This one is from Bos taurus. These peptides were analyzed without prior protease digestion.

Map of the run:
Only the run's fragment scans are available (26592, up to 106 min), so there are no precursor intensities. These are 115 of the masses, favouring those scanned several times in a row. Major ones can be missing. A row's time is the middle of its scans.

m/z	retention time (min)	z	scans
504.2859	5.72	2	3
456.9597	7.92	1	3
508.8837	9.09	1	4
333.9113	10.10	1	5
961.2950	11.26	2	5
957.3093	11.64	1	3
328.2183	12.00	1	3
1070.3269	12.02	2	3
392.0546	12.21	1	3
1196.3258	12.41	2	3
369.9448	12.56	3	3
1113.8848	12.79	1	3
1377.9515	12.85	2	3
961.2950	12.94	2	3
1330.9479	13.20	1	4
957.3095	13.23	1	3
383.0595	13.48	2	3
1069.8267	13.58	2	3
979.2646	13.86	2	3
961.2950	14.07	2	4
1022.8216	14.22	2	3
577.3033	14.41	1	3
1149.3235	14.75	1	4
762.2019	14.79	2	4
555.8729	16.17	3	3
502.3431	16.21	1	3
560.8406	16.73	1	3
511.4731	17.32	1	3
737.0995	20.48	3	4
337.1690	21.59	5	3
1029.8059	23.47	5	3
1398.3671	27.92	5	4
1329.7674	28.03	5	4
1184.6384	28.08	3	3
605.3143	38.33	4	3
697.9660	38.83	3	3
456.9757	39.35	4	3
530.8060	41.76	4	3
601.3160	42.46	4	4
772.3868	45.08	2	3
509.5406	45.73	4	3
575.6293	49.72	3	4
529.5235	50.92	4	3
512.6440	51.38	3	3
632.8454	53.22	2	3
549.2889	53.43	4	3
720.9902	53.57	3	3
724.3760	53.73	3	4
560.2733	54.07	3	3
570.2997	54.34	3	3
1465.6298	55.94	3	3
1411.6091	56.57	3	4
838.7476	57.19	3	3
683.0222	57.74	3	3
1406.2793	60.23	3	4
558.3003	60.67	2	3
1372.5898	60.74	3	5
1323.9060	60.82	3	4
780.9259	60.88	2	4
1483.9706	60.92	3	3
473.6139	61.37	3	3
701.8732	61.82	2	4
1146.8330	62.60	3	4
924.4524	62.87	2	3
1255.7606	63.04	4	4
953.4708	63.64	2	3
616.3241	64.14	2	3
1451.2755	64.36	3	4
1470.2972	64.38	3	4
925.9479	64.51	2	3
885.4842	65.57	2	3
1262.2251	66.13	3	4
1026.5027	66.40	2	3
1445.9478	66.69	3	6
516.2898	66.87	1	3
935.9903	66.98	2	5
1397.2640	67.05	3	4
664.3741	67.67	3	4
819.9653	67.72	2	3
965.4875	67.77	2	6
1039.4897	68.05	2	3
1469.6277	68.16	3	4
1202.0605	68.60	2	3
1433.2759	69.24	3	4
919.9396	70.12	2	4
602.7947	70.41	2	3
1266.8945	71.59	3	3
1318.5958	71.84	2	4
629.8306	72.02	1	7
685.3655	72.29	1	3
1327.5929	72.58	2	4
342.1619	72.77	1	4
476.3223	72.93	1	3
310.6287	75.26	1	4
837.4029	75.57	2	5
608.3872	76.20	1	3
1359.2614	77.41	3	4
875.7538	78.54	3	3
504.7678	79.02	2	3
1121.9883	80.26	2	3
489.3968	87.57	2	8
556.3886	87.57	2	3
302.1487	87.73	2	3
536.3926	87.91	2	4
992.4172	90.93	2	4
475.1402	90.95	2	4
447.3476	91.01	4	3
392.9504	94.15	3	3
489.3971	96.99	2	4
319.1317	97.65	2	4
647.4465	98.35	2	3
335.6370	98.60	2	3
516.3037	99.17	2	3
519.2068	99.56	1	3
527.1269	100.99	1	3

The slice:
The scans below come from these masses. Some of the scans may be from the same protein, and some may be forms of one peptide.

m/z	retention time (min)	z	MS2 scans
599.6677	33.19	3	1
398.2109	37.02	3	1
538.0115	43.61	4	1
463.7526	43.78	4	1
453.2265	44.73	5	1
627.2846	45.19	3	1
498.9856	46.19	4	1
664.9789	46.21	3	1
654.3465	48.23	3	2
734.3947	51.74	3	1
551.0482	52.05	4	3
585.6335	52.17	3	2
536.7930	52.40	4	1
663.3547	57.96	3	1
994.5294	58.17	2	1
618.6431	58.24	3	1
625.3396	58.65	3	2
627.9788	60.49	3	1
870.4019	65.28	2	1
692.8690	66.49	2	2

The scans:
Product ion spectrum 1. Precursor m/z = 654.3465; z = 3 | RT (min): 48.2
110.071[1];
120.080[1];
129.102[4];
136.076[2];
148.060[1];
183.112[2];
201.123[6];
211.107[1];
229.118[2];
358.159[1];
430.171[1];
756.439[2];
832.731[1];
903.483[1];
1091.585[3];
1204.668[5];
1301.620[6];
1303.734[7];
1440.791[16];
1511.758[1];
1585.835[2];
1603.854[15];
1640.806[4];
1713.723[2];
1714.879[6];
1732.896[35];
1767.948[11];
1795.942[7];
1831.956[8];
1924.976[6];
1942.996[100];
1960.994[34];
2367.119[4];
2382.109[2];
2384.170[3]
Candidate sequences:
1) EVEYHVISTFKRNPLE (prob. 99%)
From: Fatty acyl-CoA reductase (FAR1, A0A3Q1NJQ0)
Identified fragments:
- 148.060: y(1)+
- 756.439: y(6)+
- 1091.585: y(9)+
- 1204.668: y(10)+
- 1303.734: y(11)+
- 1440.791: y(12)+
- 1732.896: y(14)+
- 1831.956: y(15)+
- 229.118: b(2)+
- 358.159: b(3)+
- 1714.879: y(14)-H2O+
- 211.107: b(2)-H2O+
- 1795.942: b(15)-H2O+
- 201.123: a(2)+
- 430.171: int. EYH
- 110.071: H immonium
- 120.080: F immonium
- 136.076: Y immonium

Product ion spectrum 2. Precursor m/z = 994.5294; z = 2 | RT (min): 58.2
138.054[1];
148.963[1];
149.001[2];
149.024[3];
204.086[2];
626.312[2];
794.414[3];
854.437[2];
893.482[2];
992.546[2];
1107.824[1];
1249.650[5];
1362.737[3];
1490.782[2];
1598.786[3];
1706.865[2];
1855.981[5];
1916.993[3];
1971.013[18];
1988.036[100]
Candidate sequences:
1) APISEQIQEVVTFREKN (prob. 99%)
From: Adenylyl cyclase-associated protein 1 (CAP1, Q3SYV4)
Identified fragments:
- 794.414: y(6)+
- 893.482: y(7)+
- 992.546: y(8)+
- 1249.650: y(10)+
- 1362.737: y(11)+
- 1490.782: y(12)+
- 1706.865: y(14)+
- 1916.993: y(16)+
- 626.312: b(6)+
- 1855.981: b(16)+
- 1988.036: p+

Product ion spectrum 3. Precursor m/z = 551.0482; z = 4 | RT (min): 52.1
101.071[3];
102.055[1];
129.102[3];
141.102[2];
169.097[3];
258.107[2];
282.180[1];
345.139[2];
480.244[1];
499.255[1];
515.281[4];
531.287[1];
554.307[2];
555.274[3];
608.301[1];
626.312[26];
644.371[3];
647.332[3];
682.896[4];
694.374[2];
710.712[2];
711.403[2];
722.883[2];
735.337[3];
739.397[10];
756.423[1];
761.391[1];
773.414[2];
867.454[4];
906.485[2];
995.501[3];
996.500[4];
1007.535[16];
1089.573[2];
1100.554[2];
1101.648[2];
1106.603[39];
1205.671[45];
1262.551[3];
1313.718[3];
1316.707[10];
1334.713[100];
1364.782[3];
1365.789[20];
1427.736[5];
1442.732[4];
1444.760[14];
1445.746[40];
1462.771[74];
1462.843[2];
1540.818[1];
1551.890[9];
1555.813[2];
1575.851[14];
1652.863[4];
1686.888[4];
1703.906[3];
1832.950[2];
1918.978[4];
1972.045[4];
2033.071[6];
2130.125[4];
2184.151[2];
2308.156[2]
Compared with scan 2, the neutral mass is about 213.12 Da heavier. Recurring here: scan 2's b(6)+. Moved by the same mass: scan 2's y(6)+ to 1007.535 (y(8)+ here), y(7)+ to 1106.603 (y(9)+ here), y(8)+ to 1205.671 (y(10)+ here), y(10)+ to 1462.771 (y(12)+ here), y(11)+ to 1575.851 (y(13)+ here).
Candidate sequences:
1) APISEQIQEVVTFREKNRG (prob. 99%)
From: Adenylyl cyclase-associated protein 1 (CAP1, Q3SYV4)
Identified fragments:
- 906.485: y(7)+
- 1007.535: y(8)+
- 1106.603: y(9)+
- 1205.671: y(10)+
- 1334.713: y(11)+
- 1462.771: y(12)+
- 1575.851: y(13)+
- 1703.906: y(14)+
- 1832.950: y(15)+
- 2033.071: y(17)+
- 2130.125: y(18)+
- 710.712: y(18)+++
- 169.097: b(2)+
- 282.180: b(3)+
- 626.312: b(6)+
- 739.397: b(7)+
- 867.454: b(8)+
- 996.500: b(9)+
- 1089.573: y(9)-NH3+
- 1316.707: y(11)-H2O+
- 1444.760: y(12)-H2O+
- 1445.746: y(12)-NH3+
- 722.883: y(12)-H2O++
- 1686.888: y(14)-NH3+
- 480.244: b(5)-H2O+
- 608.301: b(6)-H2O+
- 141.102: a(2)+
- 711.403: a(7)+
- 258.107: int. EQ
- 345.139: int. SEQ
- 555.274: int. PISEQ
- 101.071: Q immonium
- 102.055: E immonium

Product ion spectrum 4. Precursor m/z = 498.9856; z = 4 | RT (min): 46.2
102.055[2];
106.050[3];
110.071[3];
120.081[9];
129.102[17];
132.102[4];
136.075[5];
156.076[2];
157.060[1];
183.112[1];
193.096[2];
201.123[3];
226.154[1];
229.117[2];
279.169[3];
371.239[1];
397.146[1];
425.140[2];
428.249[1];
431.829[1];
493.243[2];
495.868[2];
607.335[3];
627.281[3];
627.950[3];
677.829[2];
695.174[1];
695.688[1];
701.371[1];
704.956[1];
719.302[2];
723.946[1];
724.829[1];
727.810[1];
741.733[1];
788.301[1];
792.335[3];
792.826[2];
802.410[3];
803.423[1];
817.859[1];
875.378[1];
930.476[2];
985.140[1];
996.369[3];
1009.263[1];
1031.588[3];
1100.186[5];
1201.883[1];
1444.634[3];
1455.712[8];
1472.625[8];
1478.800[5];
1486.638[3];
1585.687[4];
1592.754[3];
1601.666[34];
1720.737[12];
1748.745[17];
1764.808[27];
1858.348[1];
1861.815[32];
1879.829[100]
Candidate sequences:
1) LDDGHTFNYQTRHEFL (prob. 99%)
From: Neutral alpha-glucosidase AB (GANAB, F1N6Y1)
Identified fragments:
- 132.102: y(1)+
- 279.169: y(2)+
- 701.371: y(5)+
- 930.476: y(7)+
- 677.829: y(10)++
- 1592.754: y(12)+
- 1764.808: y(14)+
- 1879.829: y(15)+
- 627.281: y(15)+++
- 229.117: b(2)+
- 724.829: b(12)++
- 1861.815: b(15)+
- 201.123: a(2)+
- 425.140: int. DDGH
- 102.055: E immonium
- 110.071: H immonium
- 120.081: F immonium
- 136.075: Y immonium

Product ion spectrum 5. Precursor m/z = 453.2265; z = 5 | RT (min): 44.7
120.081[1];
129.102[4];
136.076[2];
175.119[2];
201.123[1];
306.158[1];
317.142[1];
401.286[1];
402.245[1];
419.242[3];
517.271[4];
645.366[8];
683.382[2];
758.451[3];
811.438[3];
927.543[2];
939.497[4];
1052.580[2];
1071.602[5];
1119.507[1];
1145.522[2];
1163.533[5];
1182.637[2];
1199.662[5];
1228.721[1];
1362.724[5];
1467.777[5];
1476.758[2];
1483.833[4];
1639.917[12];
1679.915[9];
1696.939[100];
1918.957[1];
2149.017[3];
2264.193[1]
Relative to scan 4, this peptide measures about 269.18 Da heavier. Moved by the same mass: scan 4's y(1)+ to 401.286 (y(3)+ here), y(7)+ to 1199.662 (y(9)+ here), y(15)+ to 2149.017 (y(17)+ here).
Candidate sequences:
1) LDDGHTFNYQTRHEFLLR (prob. 90%)
From: Neutral alpha-glucosidase AB (GANAB, F1N6Y1)
Identified fragments:
- 175.119: y(1)+
- 401.286: y(3)+
- 1071.602: y(8)+
- 1199.662: y(9)+
- 1362.724: y(10)+
- 1476.758: y(11)+
- 1918.957: y(15)+
- 2149.017: y(17)+
- 1182.637: y(9)-NH3+
- 201.123: a(2)+
- 120.081: F immonium
- 136.076: Y immonium

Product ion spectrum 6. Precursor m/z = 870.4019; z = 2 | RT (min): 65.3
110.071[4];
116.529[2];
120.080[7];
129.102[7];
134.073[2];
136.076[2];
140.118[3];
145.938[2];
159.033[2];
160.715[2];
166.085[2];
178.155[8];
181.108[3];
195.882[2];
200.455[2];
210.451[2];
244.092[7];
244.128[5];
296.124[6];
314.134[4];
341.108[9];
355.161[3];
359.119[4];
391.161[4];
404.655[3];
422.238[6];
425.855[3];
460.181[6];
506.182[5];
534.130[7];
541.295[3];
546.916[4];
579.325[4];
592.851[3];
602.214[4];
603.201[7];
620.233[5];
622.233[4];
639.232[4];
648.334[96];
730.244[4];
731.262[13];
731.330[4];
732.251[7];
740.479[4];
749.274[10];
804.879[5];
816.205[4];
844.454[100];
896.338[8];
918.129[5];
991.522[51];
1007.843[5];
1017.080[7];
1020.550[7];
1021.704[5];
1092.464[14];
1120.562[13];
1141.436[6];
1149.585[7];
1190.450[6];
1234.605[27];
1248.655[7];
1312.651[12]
Candidate sequences:
1) EGGDFNEFPVPEQFK (prob. 99%)
From: Adenylyl cyclase-associated protein 1 (CAP1, Q3SYV4)
Identified fragments:
- 422.238: y(3)+
- 648.334: y(5)+
- 844.454: y(7)+
- 991.522: y(8)+
- 1120.562: y(9)+
- 1234.605: y(10)+
- 244.092: b(3)+
- 359.119: b(4)+
- 506.182: b(5)+
- 620.233: b(6)+
- 749.274: b(7)+
- 896.338: b(8)+
- 1092.464: b(10)+
- 129.102: y(1)-H2O+
- 341.108: b(4)-H2O+
- 602.214: b(6)-H2O+
- 603.201: b(6)-NH3+
- 731.262: b(7)-H2O+
- 732.251: b(7)-NH3+
- 355.161: int. PEQ
- 391.161: int. FNE
- 120.080: F immonium

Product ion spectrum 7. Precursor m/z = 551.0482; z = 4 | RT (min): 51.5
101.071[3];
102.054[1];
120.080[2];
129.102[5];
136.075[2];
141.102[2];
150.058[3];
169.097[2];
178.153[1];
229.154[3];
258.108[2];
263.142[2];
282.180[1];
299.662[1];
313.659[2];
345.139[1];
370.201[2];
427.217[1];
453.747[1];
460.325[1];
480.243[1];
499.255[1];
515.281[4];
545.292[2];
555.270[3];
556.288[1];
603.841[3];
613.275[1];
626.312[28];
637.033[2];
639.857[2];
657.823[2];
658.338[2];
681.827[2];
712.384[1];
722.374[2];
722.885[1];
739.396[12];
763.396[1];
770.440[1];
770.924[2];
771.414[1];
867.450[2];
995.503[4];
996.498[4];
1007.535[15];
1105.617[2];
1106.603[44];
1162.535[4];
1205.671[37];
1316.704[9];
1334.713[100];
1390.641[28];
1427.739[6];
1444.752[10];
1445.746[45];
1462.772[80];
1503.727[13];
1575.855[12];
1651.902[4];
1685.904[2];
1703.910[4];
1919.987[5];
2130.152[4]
Same precursor as scan 3. The peaks in common include scan 3's b(9)+, y(8)+, y(9)+, y(10)+, y(11)+, y(12)+, y(13)+ and y(14)+.
Candidate sequences:
1) APISEQIQEVVTFREKNRG (prob. 99%)
From: Adenylyl cyclase-associated protein 1 (CAP1, Q3SYV4)
Identified fragments:
- 453.747: y(7)++
- 1007.535: y(8)+
- 1106.603: y(9)+
- 1205.671: y(10)+
- 1334.713: y(11)+
- 1462.772: y(12)+
- 1575.855: y(13)+
- 1703.910: y(14)+
- 1919.987: y(16)+
- 169.097: b(2)+
- 282.180: b(3)+
- 626.312: b(6)+
- 739.396: b(7)+
- 867.450: b(8)+
- 996.498: b(9)+
- 545.292: y(9)-NH3++
- 1316.704: y(11)-H2O+
- 1444.752: y(12)-H2O+
- 1445.746: y(12)-NH3+
- 722.885: y(12)-H2O++
- 1685.904: y(14)-H2O+
- 480.243: b(5)-H2O+
- 722.374: b(7)-NH3+
- 141.102: a(2)+
- 258.108: int. EQ
- 345.139: int. SEQ
- 427.217: int. PISE
- 101.071: Q immonium
- 102.054: E immonium
- 120.080: F immonium

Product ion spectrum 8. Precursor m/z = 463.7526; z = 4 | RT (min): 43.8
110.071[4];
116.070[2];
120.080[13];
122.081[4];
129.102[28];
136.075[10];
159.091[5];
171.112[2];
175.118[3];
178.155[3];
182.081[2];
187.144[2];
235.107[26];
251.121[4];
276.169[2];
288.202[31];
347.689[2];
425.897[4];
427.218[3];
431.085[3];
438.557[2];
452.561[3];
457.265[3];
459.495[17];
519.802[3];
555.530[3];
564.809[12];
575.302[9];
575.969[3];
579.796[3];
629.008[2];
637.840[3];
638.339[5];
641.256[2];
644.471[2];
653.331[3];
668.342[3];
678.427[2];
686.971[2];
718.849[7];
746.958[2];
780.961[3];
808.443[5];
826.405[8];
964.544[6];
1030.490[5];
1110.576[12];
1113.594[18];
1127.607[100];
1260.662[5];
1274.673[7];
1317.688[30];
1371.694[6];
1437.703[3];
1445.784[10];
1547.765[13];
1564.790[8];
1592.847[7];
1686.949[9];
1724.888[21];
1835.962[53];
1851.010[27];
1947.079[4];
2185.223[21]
Candidate sequences:
1) KMFKGFSALRDAPDIR (prob. 99%)
From: Metalloproteinase inhibitor 1 (TIMP1, P20414)
Identified fragments:
- 175.118: y(1)+
- 288.202: y(2)+
- 1113.594: y(10)+
- 1260.662: y(11)+
- 1317.688: y(12)+
- 1445.784: y(13)+
- 1592.847: y(14)+
- 575.302: y(15)+++
- 1564.790: b(14)+
- 1547.765: b(14)-NH3+
- 459.495: p-NH3++++
- 120.080: F immonium

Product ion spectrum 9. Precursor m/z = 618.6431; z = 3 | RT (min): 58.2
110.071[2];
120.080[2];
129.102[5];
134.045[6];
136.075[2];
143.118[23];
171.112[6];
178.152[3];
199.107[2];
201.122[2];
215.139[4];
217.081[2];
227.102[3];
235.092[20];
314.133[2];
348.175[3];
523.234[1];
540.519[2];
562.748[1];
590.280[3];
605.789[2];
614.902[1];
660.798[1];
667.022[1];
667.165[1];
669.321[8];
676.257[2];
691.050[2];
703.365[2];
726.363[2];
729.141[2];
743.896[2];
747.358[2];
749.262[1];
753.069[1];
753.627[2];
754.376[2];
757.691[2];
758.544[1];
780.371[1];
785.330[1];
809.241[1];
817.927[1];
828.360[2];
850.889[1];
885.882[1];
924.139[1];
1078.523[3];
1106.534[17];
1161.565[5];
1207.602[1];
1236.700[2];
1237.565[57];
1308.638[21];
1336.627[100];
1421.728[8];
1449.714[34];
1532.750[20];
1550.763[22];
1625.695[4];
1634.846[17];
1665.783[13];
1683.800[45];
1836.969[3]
Candidate sequences: no reliable match

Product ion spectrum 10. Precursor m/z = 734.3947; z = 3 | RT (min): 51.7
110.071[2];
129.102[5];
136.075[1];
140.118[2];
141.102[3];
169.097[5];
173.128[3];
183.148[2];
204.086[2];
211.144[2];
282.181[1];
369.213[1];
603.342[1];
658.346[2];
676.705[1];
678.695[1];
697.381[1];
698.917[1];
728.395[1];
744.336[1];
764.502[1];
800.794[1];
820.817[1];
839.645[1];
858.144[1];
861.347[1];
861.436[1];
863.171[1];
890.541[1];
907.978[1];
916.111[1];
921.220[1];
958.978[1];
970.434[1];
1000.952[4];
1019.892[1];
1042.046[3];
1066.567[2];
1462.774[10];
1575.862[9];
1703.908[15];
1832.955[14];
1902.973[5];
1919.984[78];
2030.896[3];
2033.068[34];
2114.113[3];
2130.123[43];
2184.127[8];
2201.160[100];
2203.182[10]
Same neutral mass as scan 3, at another charge and at about the same time. Recurring here: scan 3's b(2)+, b(3)+, y(12)+, y(13)+, y(14)+, y(15)+, y(17)+ and y(18)+.
Candidate sequences:
1) APISEQIQEVVTFREKNRG (prob. 90%)
From: Adenylyl cyclase-associated protein 1 (CAP1, Q3SYV4)
Identified fragments:
- 603.342: y(10)++
- 1462.774: y(12)+
- 1575.862: y(13)+
- 1703.908: y(14)+
- 1832.955: y(15)+
- 1919.984: y(16)+
- 2033.068: y(17)+
- 2130.123: y(18)+
- 169.097: b(2)+
- 282.181: b(3)+
- 369.213: b(4)+
- 907.978: y(15)-H2O++
- 1902.973: y(16)-NH3+
- 141.102: a(2)+
- 728.395: p-H2O+++
- 2201.160: p+
- 183.148: int. PI-CO
- 211.144: int. PI

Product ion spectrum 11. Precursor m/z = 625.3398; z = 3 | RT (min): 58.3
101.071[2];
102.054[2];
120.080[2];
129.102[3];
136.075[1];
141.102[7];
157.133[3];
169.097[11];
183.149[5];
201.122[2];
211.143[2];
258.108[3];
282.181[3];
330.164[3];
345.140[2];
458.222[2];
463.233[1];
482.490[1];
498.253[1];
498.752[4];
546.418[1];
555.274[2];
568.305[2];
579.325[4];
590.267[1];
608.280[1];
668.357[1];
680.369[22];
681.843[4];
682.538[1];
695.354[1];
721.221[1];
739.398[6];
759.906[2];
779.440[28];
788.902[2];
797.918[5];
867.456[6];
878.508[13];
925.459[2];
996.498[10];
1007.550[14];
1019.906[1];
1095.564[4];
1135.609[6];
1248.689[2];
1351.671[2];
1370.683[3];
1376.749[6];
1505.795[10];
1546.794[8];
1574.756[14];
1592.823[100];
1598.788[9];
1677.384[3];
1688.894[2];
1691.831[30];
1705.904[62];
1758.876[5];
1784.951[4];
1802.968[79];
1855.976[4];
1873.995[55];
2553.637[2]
Against scan 2, the neutral mass is about 114.05 Da lighter. Shifted by that mass: scan 2's y(6)+ to 680.369 (y(5)+ here), y(7)+ to 779.440 (y(6)+ here), y(8)+ to 878.508 (y(7)+ here), y(10)+ to 1135.609 (y(9)+ here), y(11)+ to 1248.689 (y(10)+ here).
Candidate sequences:
1) APISEQIQEVVTFREK (prob. 99%)
From: Adenylyl cyclase-associated protein 1 (CAP1, Q3SYV4)
Identified fragments:
- 579.325: y(4)+
- 680.369: y(5)+
- 779.440: y(6)+
- 878.508: y(7)+
- 1007.550: y(8)+
- 1135.609: y(9)+
- 568.305: y(9)++
- 1248.689: y(10)+
- 1376.749: y(11)+
- 1505.795: y(12)+
- 1592.823: y(13)+
- 1705.904: y(14)+
- 1802.968: y(15)+
- 169.097: b(2)+
- 282.181: b(3)+
- 498.253: b(5)+
- 739.398: b(7)+
- 867.456: b(8)+
- 996.498: b(9)+
- 1095.564: b(10)+
- 129.102: y(1)-H2O+
- 1688.894: y(14)-NH3+
- 1784.951: y(15)-H2O+
- 141.102: a(2)+
- 1873.995: p+
- 183.149: int. PI-CO
- 201.122: int. IS
- 211.143: int. PI
- 258.108: int. EQ
- 330.164: int. ISE
- 345.140: int. SEQ
- 458.222: int. ISEQ
- 555.274: int. PISEQ
- 668.357: int. PISEQI
- 101.071: Q immonium
- 102.054: E immonium
- 120.080: F immonium

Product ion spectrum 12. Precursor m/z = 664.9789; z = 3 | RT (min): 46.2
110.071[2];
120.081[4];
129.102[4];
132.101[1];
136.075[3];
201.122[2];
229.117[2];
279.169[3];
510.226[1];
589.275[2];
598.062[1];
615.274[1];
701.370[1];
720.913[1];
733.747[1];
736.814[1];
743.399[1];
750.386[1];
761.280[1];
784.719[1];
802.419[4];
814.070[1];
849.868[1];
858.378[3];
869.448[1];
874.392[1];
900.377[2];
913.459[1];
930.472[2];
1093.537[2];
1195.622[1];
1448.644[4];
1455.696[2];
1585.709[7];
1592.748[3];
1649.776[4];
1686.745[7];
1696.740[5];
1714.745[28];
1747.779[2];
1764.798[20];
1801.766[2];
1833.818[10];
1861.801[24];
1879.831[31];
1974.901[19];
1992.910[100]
Same neutral mass as scan 4, at another charge and at about the same time. Recurring here: scan 4's b(15)+, y(1)+, y(2)+, y(5)+, y(7)+, y(12)+, y(14)+ and y(15)+.
Candidate sequences:
1) LDDGHTFNYQTRHEFL (prob. 99%)
From: Neutral alpha-glucosidase AB (GANAB, F1N6Y1)
Identified fragments:
- 132.101: y(1)+
- 279.169: y(2)+
- 701.370: y(5)+
- 802.419: y(6)+
- 930.472: y(7)+
- 1093.537: y(8)+
- 1455.696: y(11)+
- 1592.748: y(12)+
- 1649.776: y(13)+
- 1764.798: y(14)+
- 1879.831: y(15)+
- 229.117: b(2)+
- 900.377: b(8)+
- 1448.644: b(12)+
- 1585.709: b(13)+
- 1714.745: b(14)+
- 1861.801: b(15)+
- 913.459: y(7)-NH3+
- 1747.779: y(14)-NH3+
- 874.392: y(14)-NH3++
- 1696.740: b(14)-H2O+
- 201.122: a(2)+
- 1686.745: a(14)+
- 1833.818: a(15)+
- 1992.910: p+
- 110.071: H immonium
- 120.081: F immonium
- 136.075: Y immonium

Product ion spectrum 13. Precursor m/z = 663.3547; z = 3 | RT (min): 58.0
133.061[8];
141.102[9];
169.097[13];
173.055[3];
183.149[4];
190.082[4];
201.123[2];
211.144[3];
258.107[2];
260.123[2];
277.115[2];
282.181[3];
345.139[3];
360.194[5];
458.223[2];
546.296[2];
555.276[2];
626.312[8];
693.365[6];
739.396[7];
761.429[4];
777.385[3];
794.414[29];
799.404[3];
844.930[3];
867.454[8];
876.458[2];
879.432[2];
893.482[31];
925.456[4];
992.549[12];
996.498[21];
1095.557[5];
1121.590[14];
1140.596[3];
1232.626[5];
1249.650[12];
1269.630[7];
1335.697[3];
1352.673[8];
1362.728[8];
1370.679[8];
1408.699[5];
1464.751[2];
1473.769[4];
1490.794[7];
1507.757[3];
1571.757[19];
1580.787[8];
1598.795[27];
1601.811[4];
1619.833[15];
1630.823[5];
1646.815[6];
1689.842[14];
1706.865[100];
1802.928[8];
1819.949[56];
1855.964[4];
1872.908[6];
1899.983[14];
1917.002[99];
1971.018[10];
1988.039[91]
Same neutral mass as scan 2, at another charge and at about the same time. Shared peaks include that scan's y(6)+, y(7)+, y(8)+, y(10)+, y(11)+, y(12)+, y(14)+ and y(16)+.
Candidate sequences:
1) APISEQIQEVVTFREKN (prob. 99%)
From: Adenylyl cyclase-associated protein 1 (CAP1, Q3SYV4)
Identified fragments:
- 133.061: y(1)+
- 546.296: y(4)+
- 693.365: y(5)+
- 794.414: y(6)+
- 893.482: y(7)+
- 992.549: y(8)+
- 1121.590: y(9)+
- 1249.650: y(10)+
- 1362.728: y(11)+
- 1490.794: y(12)+
- 1619.833: y(13)+
- 1706.865: y(14)+
- 1819.949: y(15)+
- 1917.002: y(16)+
- 169.097: b(2)+
- 282.181: b(3)+
- 626.312: b(6)+
- 739.396: b(7)+
- 867.454: b(8)+
- 996.498: b(9)+
- 1095.557: b(10)+
- 777.385: y(6)-NH3+
- 876.458: y(7)-NH3+
- 1232.626: y(10)-NH3+
- 1473.769: y(12)-NH3+
- 1601.811: y(13)-H2O+
- 1689.842: y(14)-NH3+
- 844.930: y(14)-H2O++
- 1802.928: y(15)-NH3+
- 1899.983: y(16)-NH3+
- 141.102: a(2)+
- 1988.039: p+
- 183.149: int. PI-CO
- 201.123: int. IS
- 211.144: int. PI
- 258.107: int. EQ
- 345.139: int. SEQ
- 458.223: int. ISEQ
- 555.276: int. PISEQ

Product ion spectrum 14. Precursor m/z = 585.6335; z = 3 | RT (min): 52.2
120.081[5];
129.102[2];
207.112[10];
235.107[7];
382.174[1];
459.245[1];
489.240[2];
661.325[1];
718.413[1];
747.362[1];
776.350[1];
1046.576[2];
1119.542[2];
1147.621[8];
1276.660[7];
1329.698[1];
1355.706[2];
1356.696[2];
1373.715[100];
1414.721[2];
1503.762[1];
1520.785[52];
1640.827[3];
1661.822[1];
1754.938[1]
Candidate sequences:
1) SFFPETPVRTTMVSR (prob. 90%)
From: Abnormal spindle-like microcephaly-associated protein homolog (ASPM, P62285)
Identified fragments:
- 1046.576: y(9)+
- 1147.621: y(10)+
- 1276.660: y(11)+
- 1373.715: y(12)+
- 1520.785: y(13)+
- 235.107: b(2)+
- 382.174: b(3)+
- 1355.706: y(12)-H2O+
- 1356.696: y(12)-NH3+
- 1503.762: y(13)-NH3+
- 207.112: a(2)+
- 120.081: F immonium

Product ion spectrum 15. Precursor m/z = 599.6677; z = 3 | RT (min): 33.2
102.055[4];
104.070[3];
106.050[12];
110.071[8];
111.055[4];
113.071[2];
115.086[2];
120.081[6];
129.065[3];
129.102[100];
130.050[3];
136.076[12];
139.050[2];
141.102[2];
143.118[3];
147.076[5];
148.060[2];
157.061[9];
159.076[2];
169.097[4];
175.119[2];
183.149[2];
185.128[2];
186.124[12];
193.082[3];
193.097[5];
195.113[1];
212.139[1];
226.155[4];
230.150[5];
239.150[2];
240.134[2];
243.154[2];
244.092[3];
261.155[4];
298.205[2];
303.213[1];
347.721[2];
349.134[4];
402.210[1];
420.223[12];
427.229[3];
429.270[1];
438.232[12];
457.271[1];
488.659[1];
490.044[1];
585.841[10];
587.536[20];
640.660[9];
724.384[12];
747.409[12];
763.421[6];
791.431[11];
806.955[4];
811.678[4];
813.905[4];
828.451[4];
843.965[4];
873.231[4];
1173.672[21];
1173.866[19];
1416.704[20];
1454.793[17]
Candidate sequences: unassigned

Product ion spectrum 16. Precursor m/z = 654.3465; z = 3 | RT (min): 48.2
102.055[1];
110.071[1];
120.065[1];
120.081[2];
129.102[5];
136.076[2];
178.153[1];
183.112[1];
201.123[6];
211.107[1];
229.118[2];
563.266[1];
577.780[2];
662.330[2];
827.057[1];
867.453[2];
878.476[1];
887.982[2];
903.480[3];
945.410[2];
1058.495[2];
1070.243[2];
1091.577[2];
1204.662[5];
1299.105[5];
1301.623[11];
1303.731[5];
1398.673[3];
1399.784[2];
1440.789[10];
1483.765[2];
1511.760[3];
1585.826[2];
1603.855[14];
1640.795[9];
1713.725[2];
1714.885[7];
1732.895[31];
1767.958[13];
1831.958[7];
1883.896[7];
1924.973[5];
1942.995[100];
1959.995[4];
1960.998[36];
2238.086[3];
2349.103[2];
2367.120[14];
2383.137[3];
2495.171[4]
Same precursor as scan 1 and at about the same time. Shared peaks include that scan's b(2)+, y(9)+, y(10)+, y(11)+, y(12)+, y(14)+ and y(15)+.
Candidate sequences:
1) EVEYHVISTFKRNPLE (prob. 99%)
From: Fatty acyl-CoA reductase (FAR1, A0A3Q1NJQ0)
Identified fragments:
- 1091.577: y(9)+
- 1204.662: y(10)+
- 1303.731: y(11)+
- 1440.789: y(12)+
- 1603.855: y(13)+
- 1732.895: y(14)+
- 1831.958: y(15)+
- 229.118: b(2)+
- 1714.885: y(14)-H2O+
- 211.107: b(2)-H2O+
- 102.055: a(1)+
- 201.123: a(2)+
- 1960.998: p+
- 110.071: H immonium
- 120.081: F immonium
- 136.076: Y immonium

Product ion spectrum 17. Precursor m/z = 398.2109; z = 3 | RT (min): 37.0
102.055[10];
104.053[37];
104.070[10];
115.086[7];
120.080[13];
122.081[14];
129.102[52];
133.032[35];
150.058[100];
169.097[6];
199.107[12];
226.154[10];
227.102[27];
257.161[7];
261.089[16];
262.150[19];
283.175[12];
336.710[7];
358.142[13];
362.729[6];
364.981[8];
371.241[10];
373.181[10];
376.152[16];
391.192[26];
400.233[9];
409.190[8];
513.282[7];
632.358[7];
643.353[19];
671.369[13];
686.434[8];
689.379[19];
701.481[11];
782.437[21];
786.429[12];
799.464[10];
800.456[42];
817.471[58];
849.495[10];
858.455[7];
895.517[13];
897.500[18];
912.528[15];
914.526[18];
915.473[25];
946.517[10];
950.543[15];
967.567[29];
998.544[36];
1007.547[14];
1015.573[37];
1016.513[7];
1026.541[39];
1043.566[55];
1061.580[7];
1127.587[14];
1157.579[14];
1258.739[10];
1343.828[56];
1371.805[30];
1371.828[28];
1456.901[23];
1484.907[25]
Candidate sequences:
1) KGPKFKMPEM (prob. 90%)
From: AHNAK nucleoprotein (AHNAK, A0A3Q1NE82)
Identified fragments:
- 150.058: y(1)+
- 376.152: y(3)+
- 283.175: b(3)+
- 686.434: b(6)+
- 817.471: b(7)+
- 914.526: b(8)+
- 1043.566: b(9)+
- 261.089: y(2)-H2O+
- 358.142: y(3)-H2O+
- 169.097: b(2)-NH3+
- 799.464: b(7)-H2O+
- 400.233: b(7)-H2O++
- 897.500: b(8)-NH3+
- 1026.541: b(9)-NH3+
- 513.282: b(9)-H2O++
- 1015.573: a(9)+
- 632.358: int. PKFKM
- 102.055: E immonium
- 104.053: M immonium
- 120.080: F immonium

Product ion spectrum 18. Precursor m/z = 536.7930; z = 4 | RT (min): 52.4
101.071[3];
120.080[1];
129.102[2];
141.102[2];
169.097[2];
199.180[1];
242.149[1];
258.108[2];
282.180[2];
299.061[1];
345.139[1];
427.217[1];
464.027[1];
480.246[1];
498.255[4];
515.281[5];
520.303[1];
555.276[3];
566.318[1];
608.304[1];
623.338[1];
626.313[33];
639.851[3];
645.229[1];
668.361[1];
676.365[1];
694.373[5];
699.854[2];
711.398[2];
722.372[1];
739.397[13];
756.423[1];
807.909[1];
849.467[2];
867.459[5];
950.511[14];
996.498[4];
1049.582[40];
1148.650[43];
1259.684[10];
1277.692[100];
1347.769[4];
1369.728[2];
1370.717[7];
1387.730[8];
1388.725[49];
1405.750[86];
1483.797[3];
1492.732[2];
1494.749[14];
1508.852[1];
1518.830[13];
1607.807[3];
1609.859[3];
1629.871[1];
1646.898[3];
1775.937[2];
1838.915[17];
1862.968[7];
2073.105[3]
Compared with scan 10, the neutral mass is about 57.02 Da lighter. The peaks in common include that scan's b(2)+ and b(3)+. Shifted by that mass: scan 10's y(12)+ to 1405.750 (y(11)+ here), y(13)+ to 1518.830 (y(12)+ here), y(14)+ to 1646.898 (y(13)+ here), y(15)+ to 1775.937 (y(14)+ here), y(16)+ to 1862.968 (y(15)+ here).
Candidate sequences:
1) APISEQIQEVVTFREKNR (prob. 99%)
From: Adenylyl cyclase-associated protein 1 (CAP1, Q3SYV4)
Identified fragments:
- 849.467: y(6)+
- 950.511: y(7)+
- 1049.582: y(8)+
- 1148.650: y(9)+
- 1277.692: y(10)+
- 1405.750: y(11)+
- 1518.830: y(12)+
- 1646.898: y(13)+
- 1775.937: y(14)+
- 1862.968: y(15)+
- 2073.105: y(17)+
- 169.097: b(2)+
- 282.180: b(3)+
- 498.255: b(5)+
- 626.313: b(6)+
- 739.397: b(7)+
- 867.459: b(8)+
- 996.498: b(9)+
- 566.318: y(9)-NH3++
- 1259.684: y(10)-H2O+
- 1387.730: y(11)-H2O+
- 1388.725: y(11)-NH3+
- 694.373: y(11)-H2O++
- 1629.871: y(13)-NH3+
- 480.246: b(5)-H2O+
- 608.304: b(6)-H2O+
- 722.372: b(7)-NH3+
- 141.102: a(2)+
- 711.398: a(7)+
- 242.149: int. QI
- 258.108: int. EQ
- 345.139: int. SEQ
- 427.217: int. PISE
- 555.276: int. PISEQ
- 668.361: int. PISEQI
- 101.071: Q immonium
- 120.080: F immonium

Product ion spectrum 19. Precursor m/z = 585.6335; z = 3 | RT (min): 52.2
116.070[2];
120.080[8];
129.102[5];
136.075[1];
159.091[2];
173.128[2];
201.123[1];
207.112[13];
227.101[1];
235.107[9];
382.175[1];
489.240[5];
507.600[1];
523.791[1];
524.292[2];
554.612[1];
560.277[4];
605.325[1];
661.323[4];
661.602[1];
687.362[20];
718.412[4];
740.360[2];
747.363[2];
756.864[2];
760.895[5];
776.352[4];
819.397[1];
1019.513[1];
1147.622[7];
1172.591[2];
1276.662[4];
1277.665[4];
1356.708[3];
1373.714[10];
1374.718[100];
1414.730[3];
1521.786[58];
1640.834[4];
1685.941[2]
Same precursor as scan 14 and at about the same time. Recurring here: that scan's b(2)+, b(3)+, y(10)+, y(11)+ and y(12)+.
Candidate sequences:
1) SFFPETPVRTTMVSR (prob. 90%)
From: Abnormal spindle-like microcephaly-associated protein homolog (ASPM, P62285)
Identified fragments:
- 523.791: y(9)++
- 1147.622: y(10)+
- 1276.662: y(11)+
- 1373.714: y(12)+
- 687.362: y(12)++
- 760.895: y(13)++
- 507.600: y(13)+++
- 235.107: b(2)+
- 382.175: b(3)+
- 207.112: a(2)+
- 120.080: F immonium
- 1277.665: y(11)+ 13C

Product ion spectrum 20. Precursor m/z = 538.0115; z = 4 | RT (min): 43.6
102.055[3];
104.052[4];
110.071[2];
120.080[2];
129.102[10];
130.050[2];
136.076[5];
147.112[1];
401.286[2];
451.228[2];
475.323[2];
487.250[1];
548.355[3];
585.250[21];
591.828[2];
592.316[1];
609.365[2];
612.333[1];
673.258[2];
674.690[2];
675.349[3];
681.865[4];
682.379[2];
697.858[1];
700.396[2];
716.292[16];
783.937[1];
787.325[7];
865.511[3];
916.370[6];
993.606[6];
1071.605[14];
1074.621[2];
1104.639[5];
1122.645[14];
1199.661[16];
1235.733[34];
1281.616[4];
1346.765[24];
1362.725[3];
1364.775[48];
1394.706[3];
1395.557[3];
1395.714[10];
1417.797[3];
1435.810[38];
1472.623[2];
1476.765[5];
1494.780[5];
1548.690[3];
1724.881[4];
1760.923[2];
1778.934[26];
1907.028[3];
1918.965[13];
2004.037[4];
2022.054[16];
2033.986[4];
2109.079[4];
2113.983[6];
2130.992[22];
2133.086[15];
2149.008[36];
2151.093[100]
Against scan 5, this peptide measures about 113.08 Da lighter. The peaks in common include that scan's y(3)+, y(8)+, y(9)+, y(10)+, y(11)+ and y(15)+.
Candidate sequences:
1) DDGHTFNYQTRHEFLLR (prob. 90%)
From: Neutral alpha-glucosidase AB (GANAB, F1N6Y1)
Identified fragments:
- 401.286: y(3)+
- 548.355: y(4)+
- 1071.605: y(8)+
- 1199.661: y(9)+
- 1362.725: y(10)+
- 681.865: y(10)++
- 1476.765: y(11)+
- 1724.881: y(13)+
- 1918.965: y(15)+
- 2033.986: y(16)+
- 673.258: b(6)+
- 1472.623: b(12)+
- 2149.008: p+
- 102.055: E immonium
- 110.071: H immonium
- 120.080: F immonium
- 136.076: Y immonium

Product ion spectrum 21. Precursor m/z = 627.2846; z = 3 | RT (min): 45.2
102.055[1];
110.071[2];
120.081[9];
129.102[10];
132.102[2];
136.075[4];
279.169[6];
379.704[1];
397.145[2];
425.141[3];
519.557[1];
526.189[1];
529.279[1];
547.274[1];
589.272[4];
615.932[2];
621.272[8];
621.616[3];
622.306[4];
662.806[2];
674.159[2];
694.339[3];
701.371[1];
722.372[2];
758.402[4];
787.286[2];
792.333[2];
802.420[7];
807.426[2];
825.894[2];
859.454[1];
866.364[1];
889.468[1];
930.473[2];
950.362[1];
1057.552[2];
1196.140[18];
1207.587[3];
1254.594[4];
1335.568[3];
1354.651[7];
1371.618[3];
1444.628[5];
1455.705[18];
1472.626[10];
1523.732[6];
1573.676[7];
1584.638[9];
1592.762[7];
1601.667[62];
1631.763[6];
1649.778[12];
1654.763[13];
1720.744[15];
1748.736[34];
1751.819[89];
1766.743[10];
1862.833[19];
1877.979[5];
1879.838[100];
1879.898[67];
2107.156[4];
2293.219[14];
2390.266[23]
Against scan 4, this peptide measures about 113.08 Da lighter. Recurring here: scan 4's y(1)+, y(2)+, y(5)+, y(7)+ and y(12)+. Shifted by that mass: scan 4's b(15)+ to 1748.736 (b(14)+ here).
Candidate sequences:
1) DDGHTFNYQTRHEFL (prob. 99%)
From: Neutral alpha-glucosidase AB (GANAB, F1N6Y1)
Identified fragments:
- 132.102: y(1)+
- 279.169: y(2)+
- 701.371: y(5)+
- 802.420: y(6)+
- 930.473: y(7)+
- 547.274: y(8)++
- 1207.587: y(9)+
- 1354.651: y(10)+
- 1455.705: y(11)+
- 1592.762: y(12)+
- 1649.778: y(13)+
- 425.141: b(4)+
- 526.189: b(5)+
- 950.362: b(8)+
- 1335.568: b(11)+
- 1472.626: b(12)+
- 1601.667: b(13)+
- 1748.736: b(14)+
- 1631.763: y(13)-H2O+
- 1584.638: b(13)-NH3+
- 792.333: b(13)-H2O++
- 866.364: b(14)-NH3++
- 397.145: a(4)+
- 1444.628: a(12)+
- 1573.676: a(13)+
- 1720.744: a(14)+
- 621.272: p-H2O+++
- 1879.838: p+
- 102.055: E immonium
- 110.071: H immonium
- 120.081: F immonium
- 136.075: Y immonium

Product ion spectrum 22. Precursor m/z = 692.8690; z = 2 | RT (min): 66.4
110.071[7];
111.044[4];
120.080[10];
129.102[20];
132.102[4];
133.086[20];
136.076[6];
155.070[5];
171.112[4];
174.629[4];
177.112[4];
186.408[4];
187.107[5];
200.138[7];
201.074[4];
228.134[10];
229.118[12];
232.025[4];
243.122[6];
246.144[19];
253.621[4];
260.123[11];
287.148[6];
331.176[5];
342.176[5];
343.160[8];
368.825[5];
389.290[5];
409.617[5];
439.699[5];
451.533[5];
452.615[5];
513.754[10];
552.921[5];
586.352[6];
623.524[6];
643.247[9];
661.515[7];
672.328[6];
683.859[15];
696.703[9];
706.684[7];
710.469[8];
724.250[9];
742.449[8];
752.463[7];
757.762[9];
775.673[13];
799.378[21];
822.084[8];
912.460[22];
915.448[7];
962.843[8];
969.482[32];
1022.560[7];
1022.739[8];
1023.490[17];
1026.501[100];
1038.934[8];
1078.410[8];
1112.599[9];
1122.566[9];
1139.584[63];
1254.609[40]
Candidate sequences:
1) KGPGMDVNLGGLNL (prob. 90%)
From: AHNAK nucleoprotein (AHNAK, A0A3Q1NE82)
Identified fragments:
- 132.102: y(1)+
- 246.144: y(2)+
- 586.352: y(6)+
- 799.378: b(8)+
- 912.460: b(9)+
- 969.482: b(10)+
- 1026.501: b(11)+
- 513.754: b(11)++
- 1139.584: b(12)+
- 228.134: y(2)-H2O+
- 229.118: y(2)-NH3+
- 1122.566: b(12)-NH3+
- 683.859: p-H2O++
- 171.112: int. LG
- 342.176: int. NLGG

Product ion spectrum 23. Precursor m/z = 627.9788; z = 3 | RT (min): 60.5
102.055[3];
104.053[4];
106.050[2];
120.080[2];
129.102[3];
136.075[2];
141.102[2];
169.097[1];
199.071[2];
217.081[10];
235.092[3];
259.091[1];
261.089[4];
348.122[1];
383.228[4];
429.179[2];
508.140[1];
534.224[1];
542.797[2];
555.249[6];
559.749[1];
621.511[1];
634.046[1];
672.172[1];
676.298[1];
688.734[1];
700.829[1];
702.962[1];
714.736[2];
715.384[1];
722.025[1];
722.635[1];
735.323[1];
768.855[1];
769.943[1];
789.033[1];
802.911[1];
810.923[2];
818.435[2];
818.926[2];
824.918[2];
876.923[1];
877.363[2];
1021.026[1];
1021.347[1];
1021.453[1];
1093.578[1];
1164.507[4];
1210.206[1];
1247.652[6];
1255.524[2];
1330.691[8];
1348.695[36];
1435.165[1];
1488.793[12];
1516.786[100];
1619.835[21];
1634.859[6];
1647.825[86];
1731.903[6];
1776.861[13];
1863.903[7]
Candidate sequences:
1) RDAPDIRFIYTPAMES (prob. 90%)
From: Metalloproteinase inhibitor 1 (TIMP1, P20414)
Identified fragments:
- 106.050: y(1)+
- 235.092: y(2)+
- 534.224: y(5)+
- 555.249: b(5)+
- 542.797: b(9)++
- 1247.652: b(10)+
- 1348.695: b(11)+
- 1516.786: b(13)+
- 1647.825: b(14)+
- 1776.861: b(15)+
- 217.081: y(2)-H2O+
- 348.122: y(3)-H2O+
- 1330.691: b(11)-H2O+
- 1488.793: a(13)+
- 1619.835: a(14)+
- 141.102: int. AP-CO
- 169.097: int. AP
- 261.089: int. ME
- 429.179: int. PAME
- 102.055: E immonium
- 104.053: M immonium
- 120.080: F immonium
- 136.075: Y immonium

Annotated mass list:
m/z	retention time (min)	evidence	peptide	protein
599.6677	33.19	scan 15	unlabelled	-
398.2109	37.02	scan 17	KGPKFKMPEM	AHNAK
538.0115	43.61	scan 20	DDGHTFNYQTRHEFLLR	GANAB
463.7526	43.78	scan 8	KMFKGFSALRDAPDIR	TIMP1
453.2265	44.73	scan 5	LDDGHTFNYQTRHEFLLR	GANAB
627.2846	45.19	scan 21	DDGHTFNYQTRHEFL	GANAB
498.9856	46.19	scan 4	LDDGHTFNYQTRHEFL	GANAB
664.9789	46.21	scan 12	LDDGHTFNYQTRHEFL	GANAB
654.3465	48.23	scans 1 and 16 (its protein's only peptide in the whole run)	EVEYHVISTFKRNPLE	FAR1 (rests on one peptide)
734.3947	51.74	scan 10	APISEQIQEVVTFREKNRG	CAP1
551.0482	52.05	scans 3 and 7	APISEQIQEVVTFREKNRG	CAP1
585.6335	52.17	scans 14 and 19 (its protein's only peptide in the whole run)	SFFPETPVRTTMVSR	ASPM (rests on one peptide)
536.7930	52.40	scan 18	APISEQIQEVVTFREKNR	CAP1
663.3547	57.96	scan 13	APISEQIQEVVTFREKN	CAP1
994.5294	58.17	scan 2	APISEQIQEVVTFREKN	CAP1
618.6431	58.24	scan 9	unlabelled	-
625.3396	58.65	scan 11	APISEQIQEVVTFREK	CAP1
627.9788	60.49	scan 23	RDAPDIRFIYTPAMES	TIMP1
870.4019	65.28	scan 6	EGGDFNEFPVPEQFK	CAP1
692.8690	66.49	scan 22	KGPGMDVNLGGLNL	AHNAK

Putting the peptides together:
- Scans 2, 3, 6, 7, 10, 11, 13 and 18: 5 peptides of Adenylyl cyclase-associated protein 1 (CAP1, Q3SYV4). These scans cover residues 106-124 and 441-455 of its 472 residues.
- Scans 4, 5, 12, 20 and 21: 4 peptides of Neutral alpha-glucosidase AB (GANAB, F1N6Y1). These scans cover residues 868-885 of its 966 residues.
- Scans 8 and 23: 2 peptides of Metalloproteinase inhibitor 1 (TIMP1, P20414). These scans cover residues 67-91 of its 207 residues.
- Scans 17 and 22: 2 peptides of AHNAK nucleoprotein (AHNAK, A0A3Q1NE82). These scans cover residues 804-813 and 5176-5189 of its 5640 residues.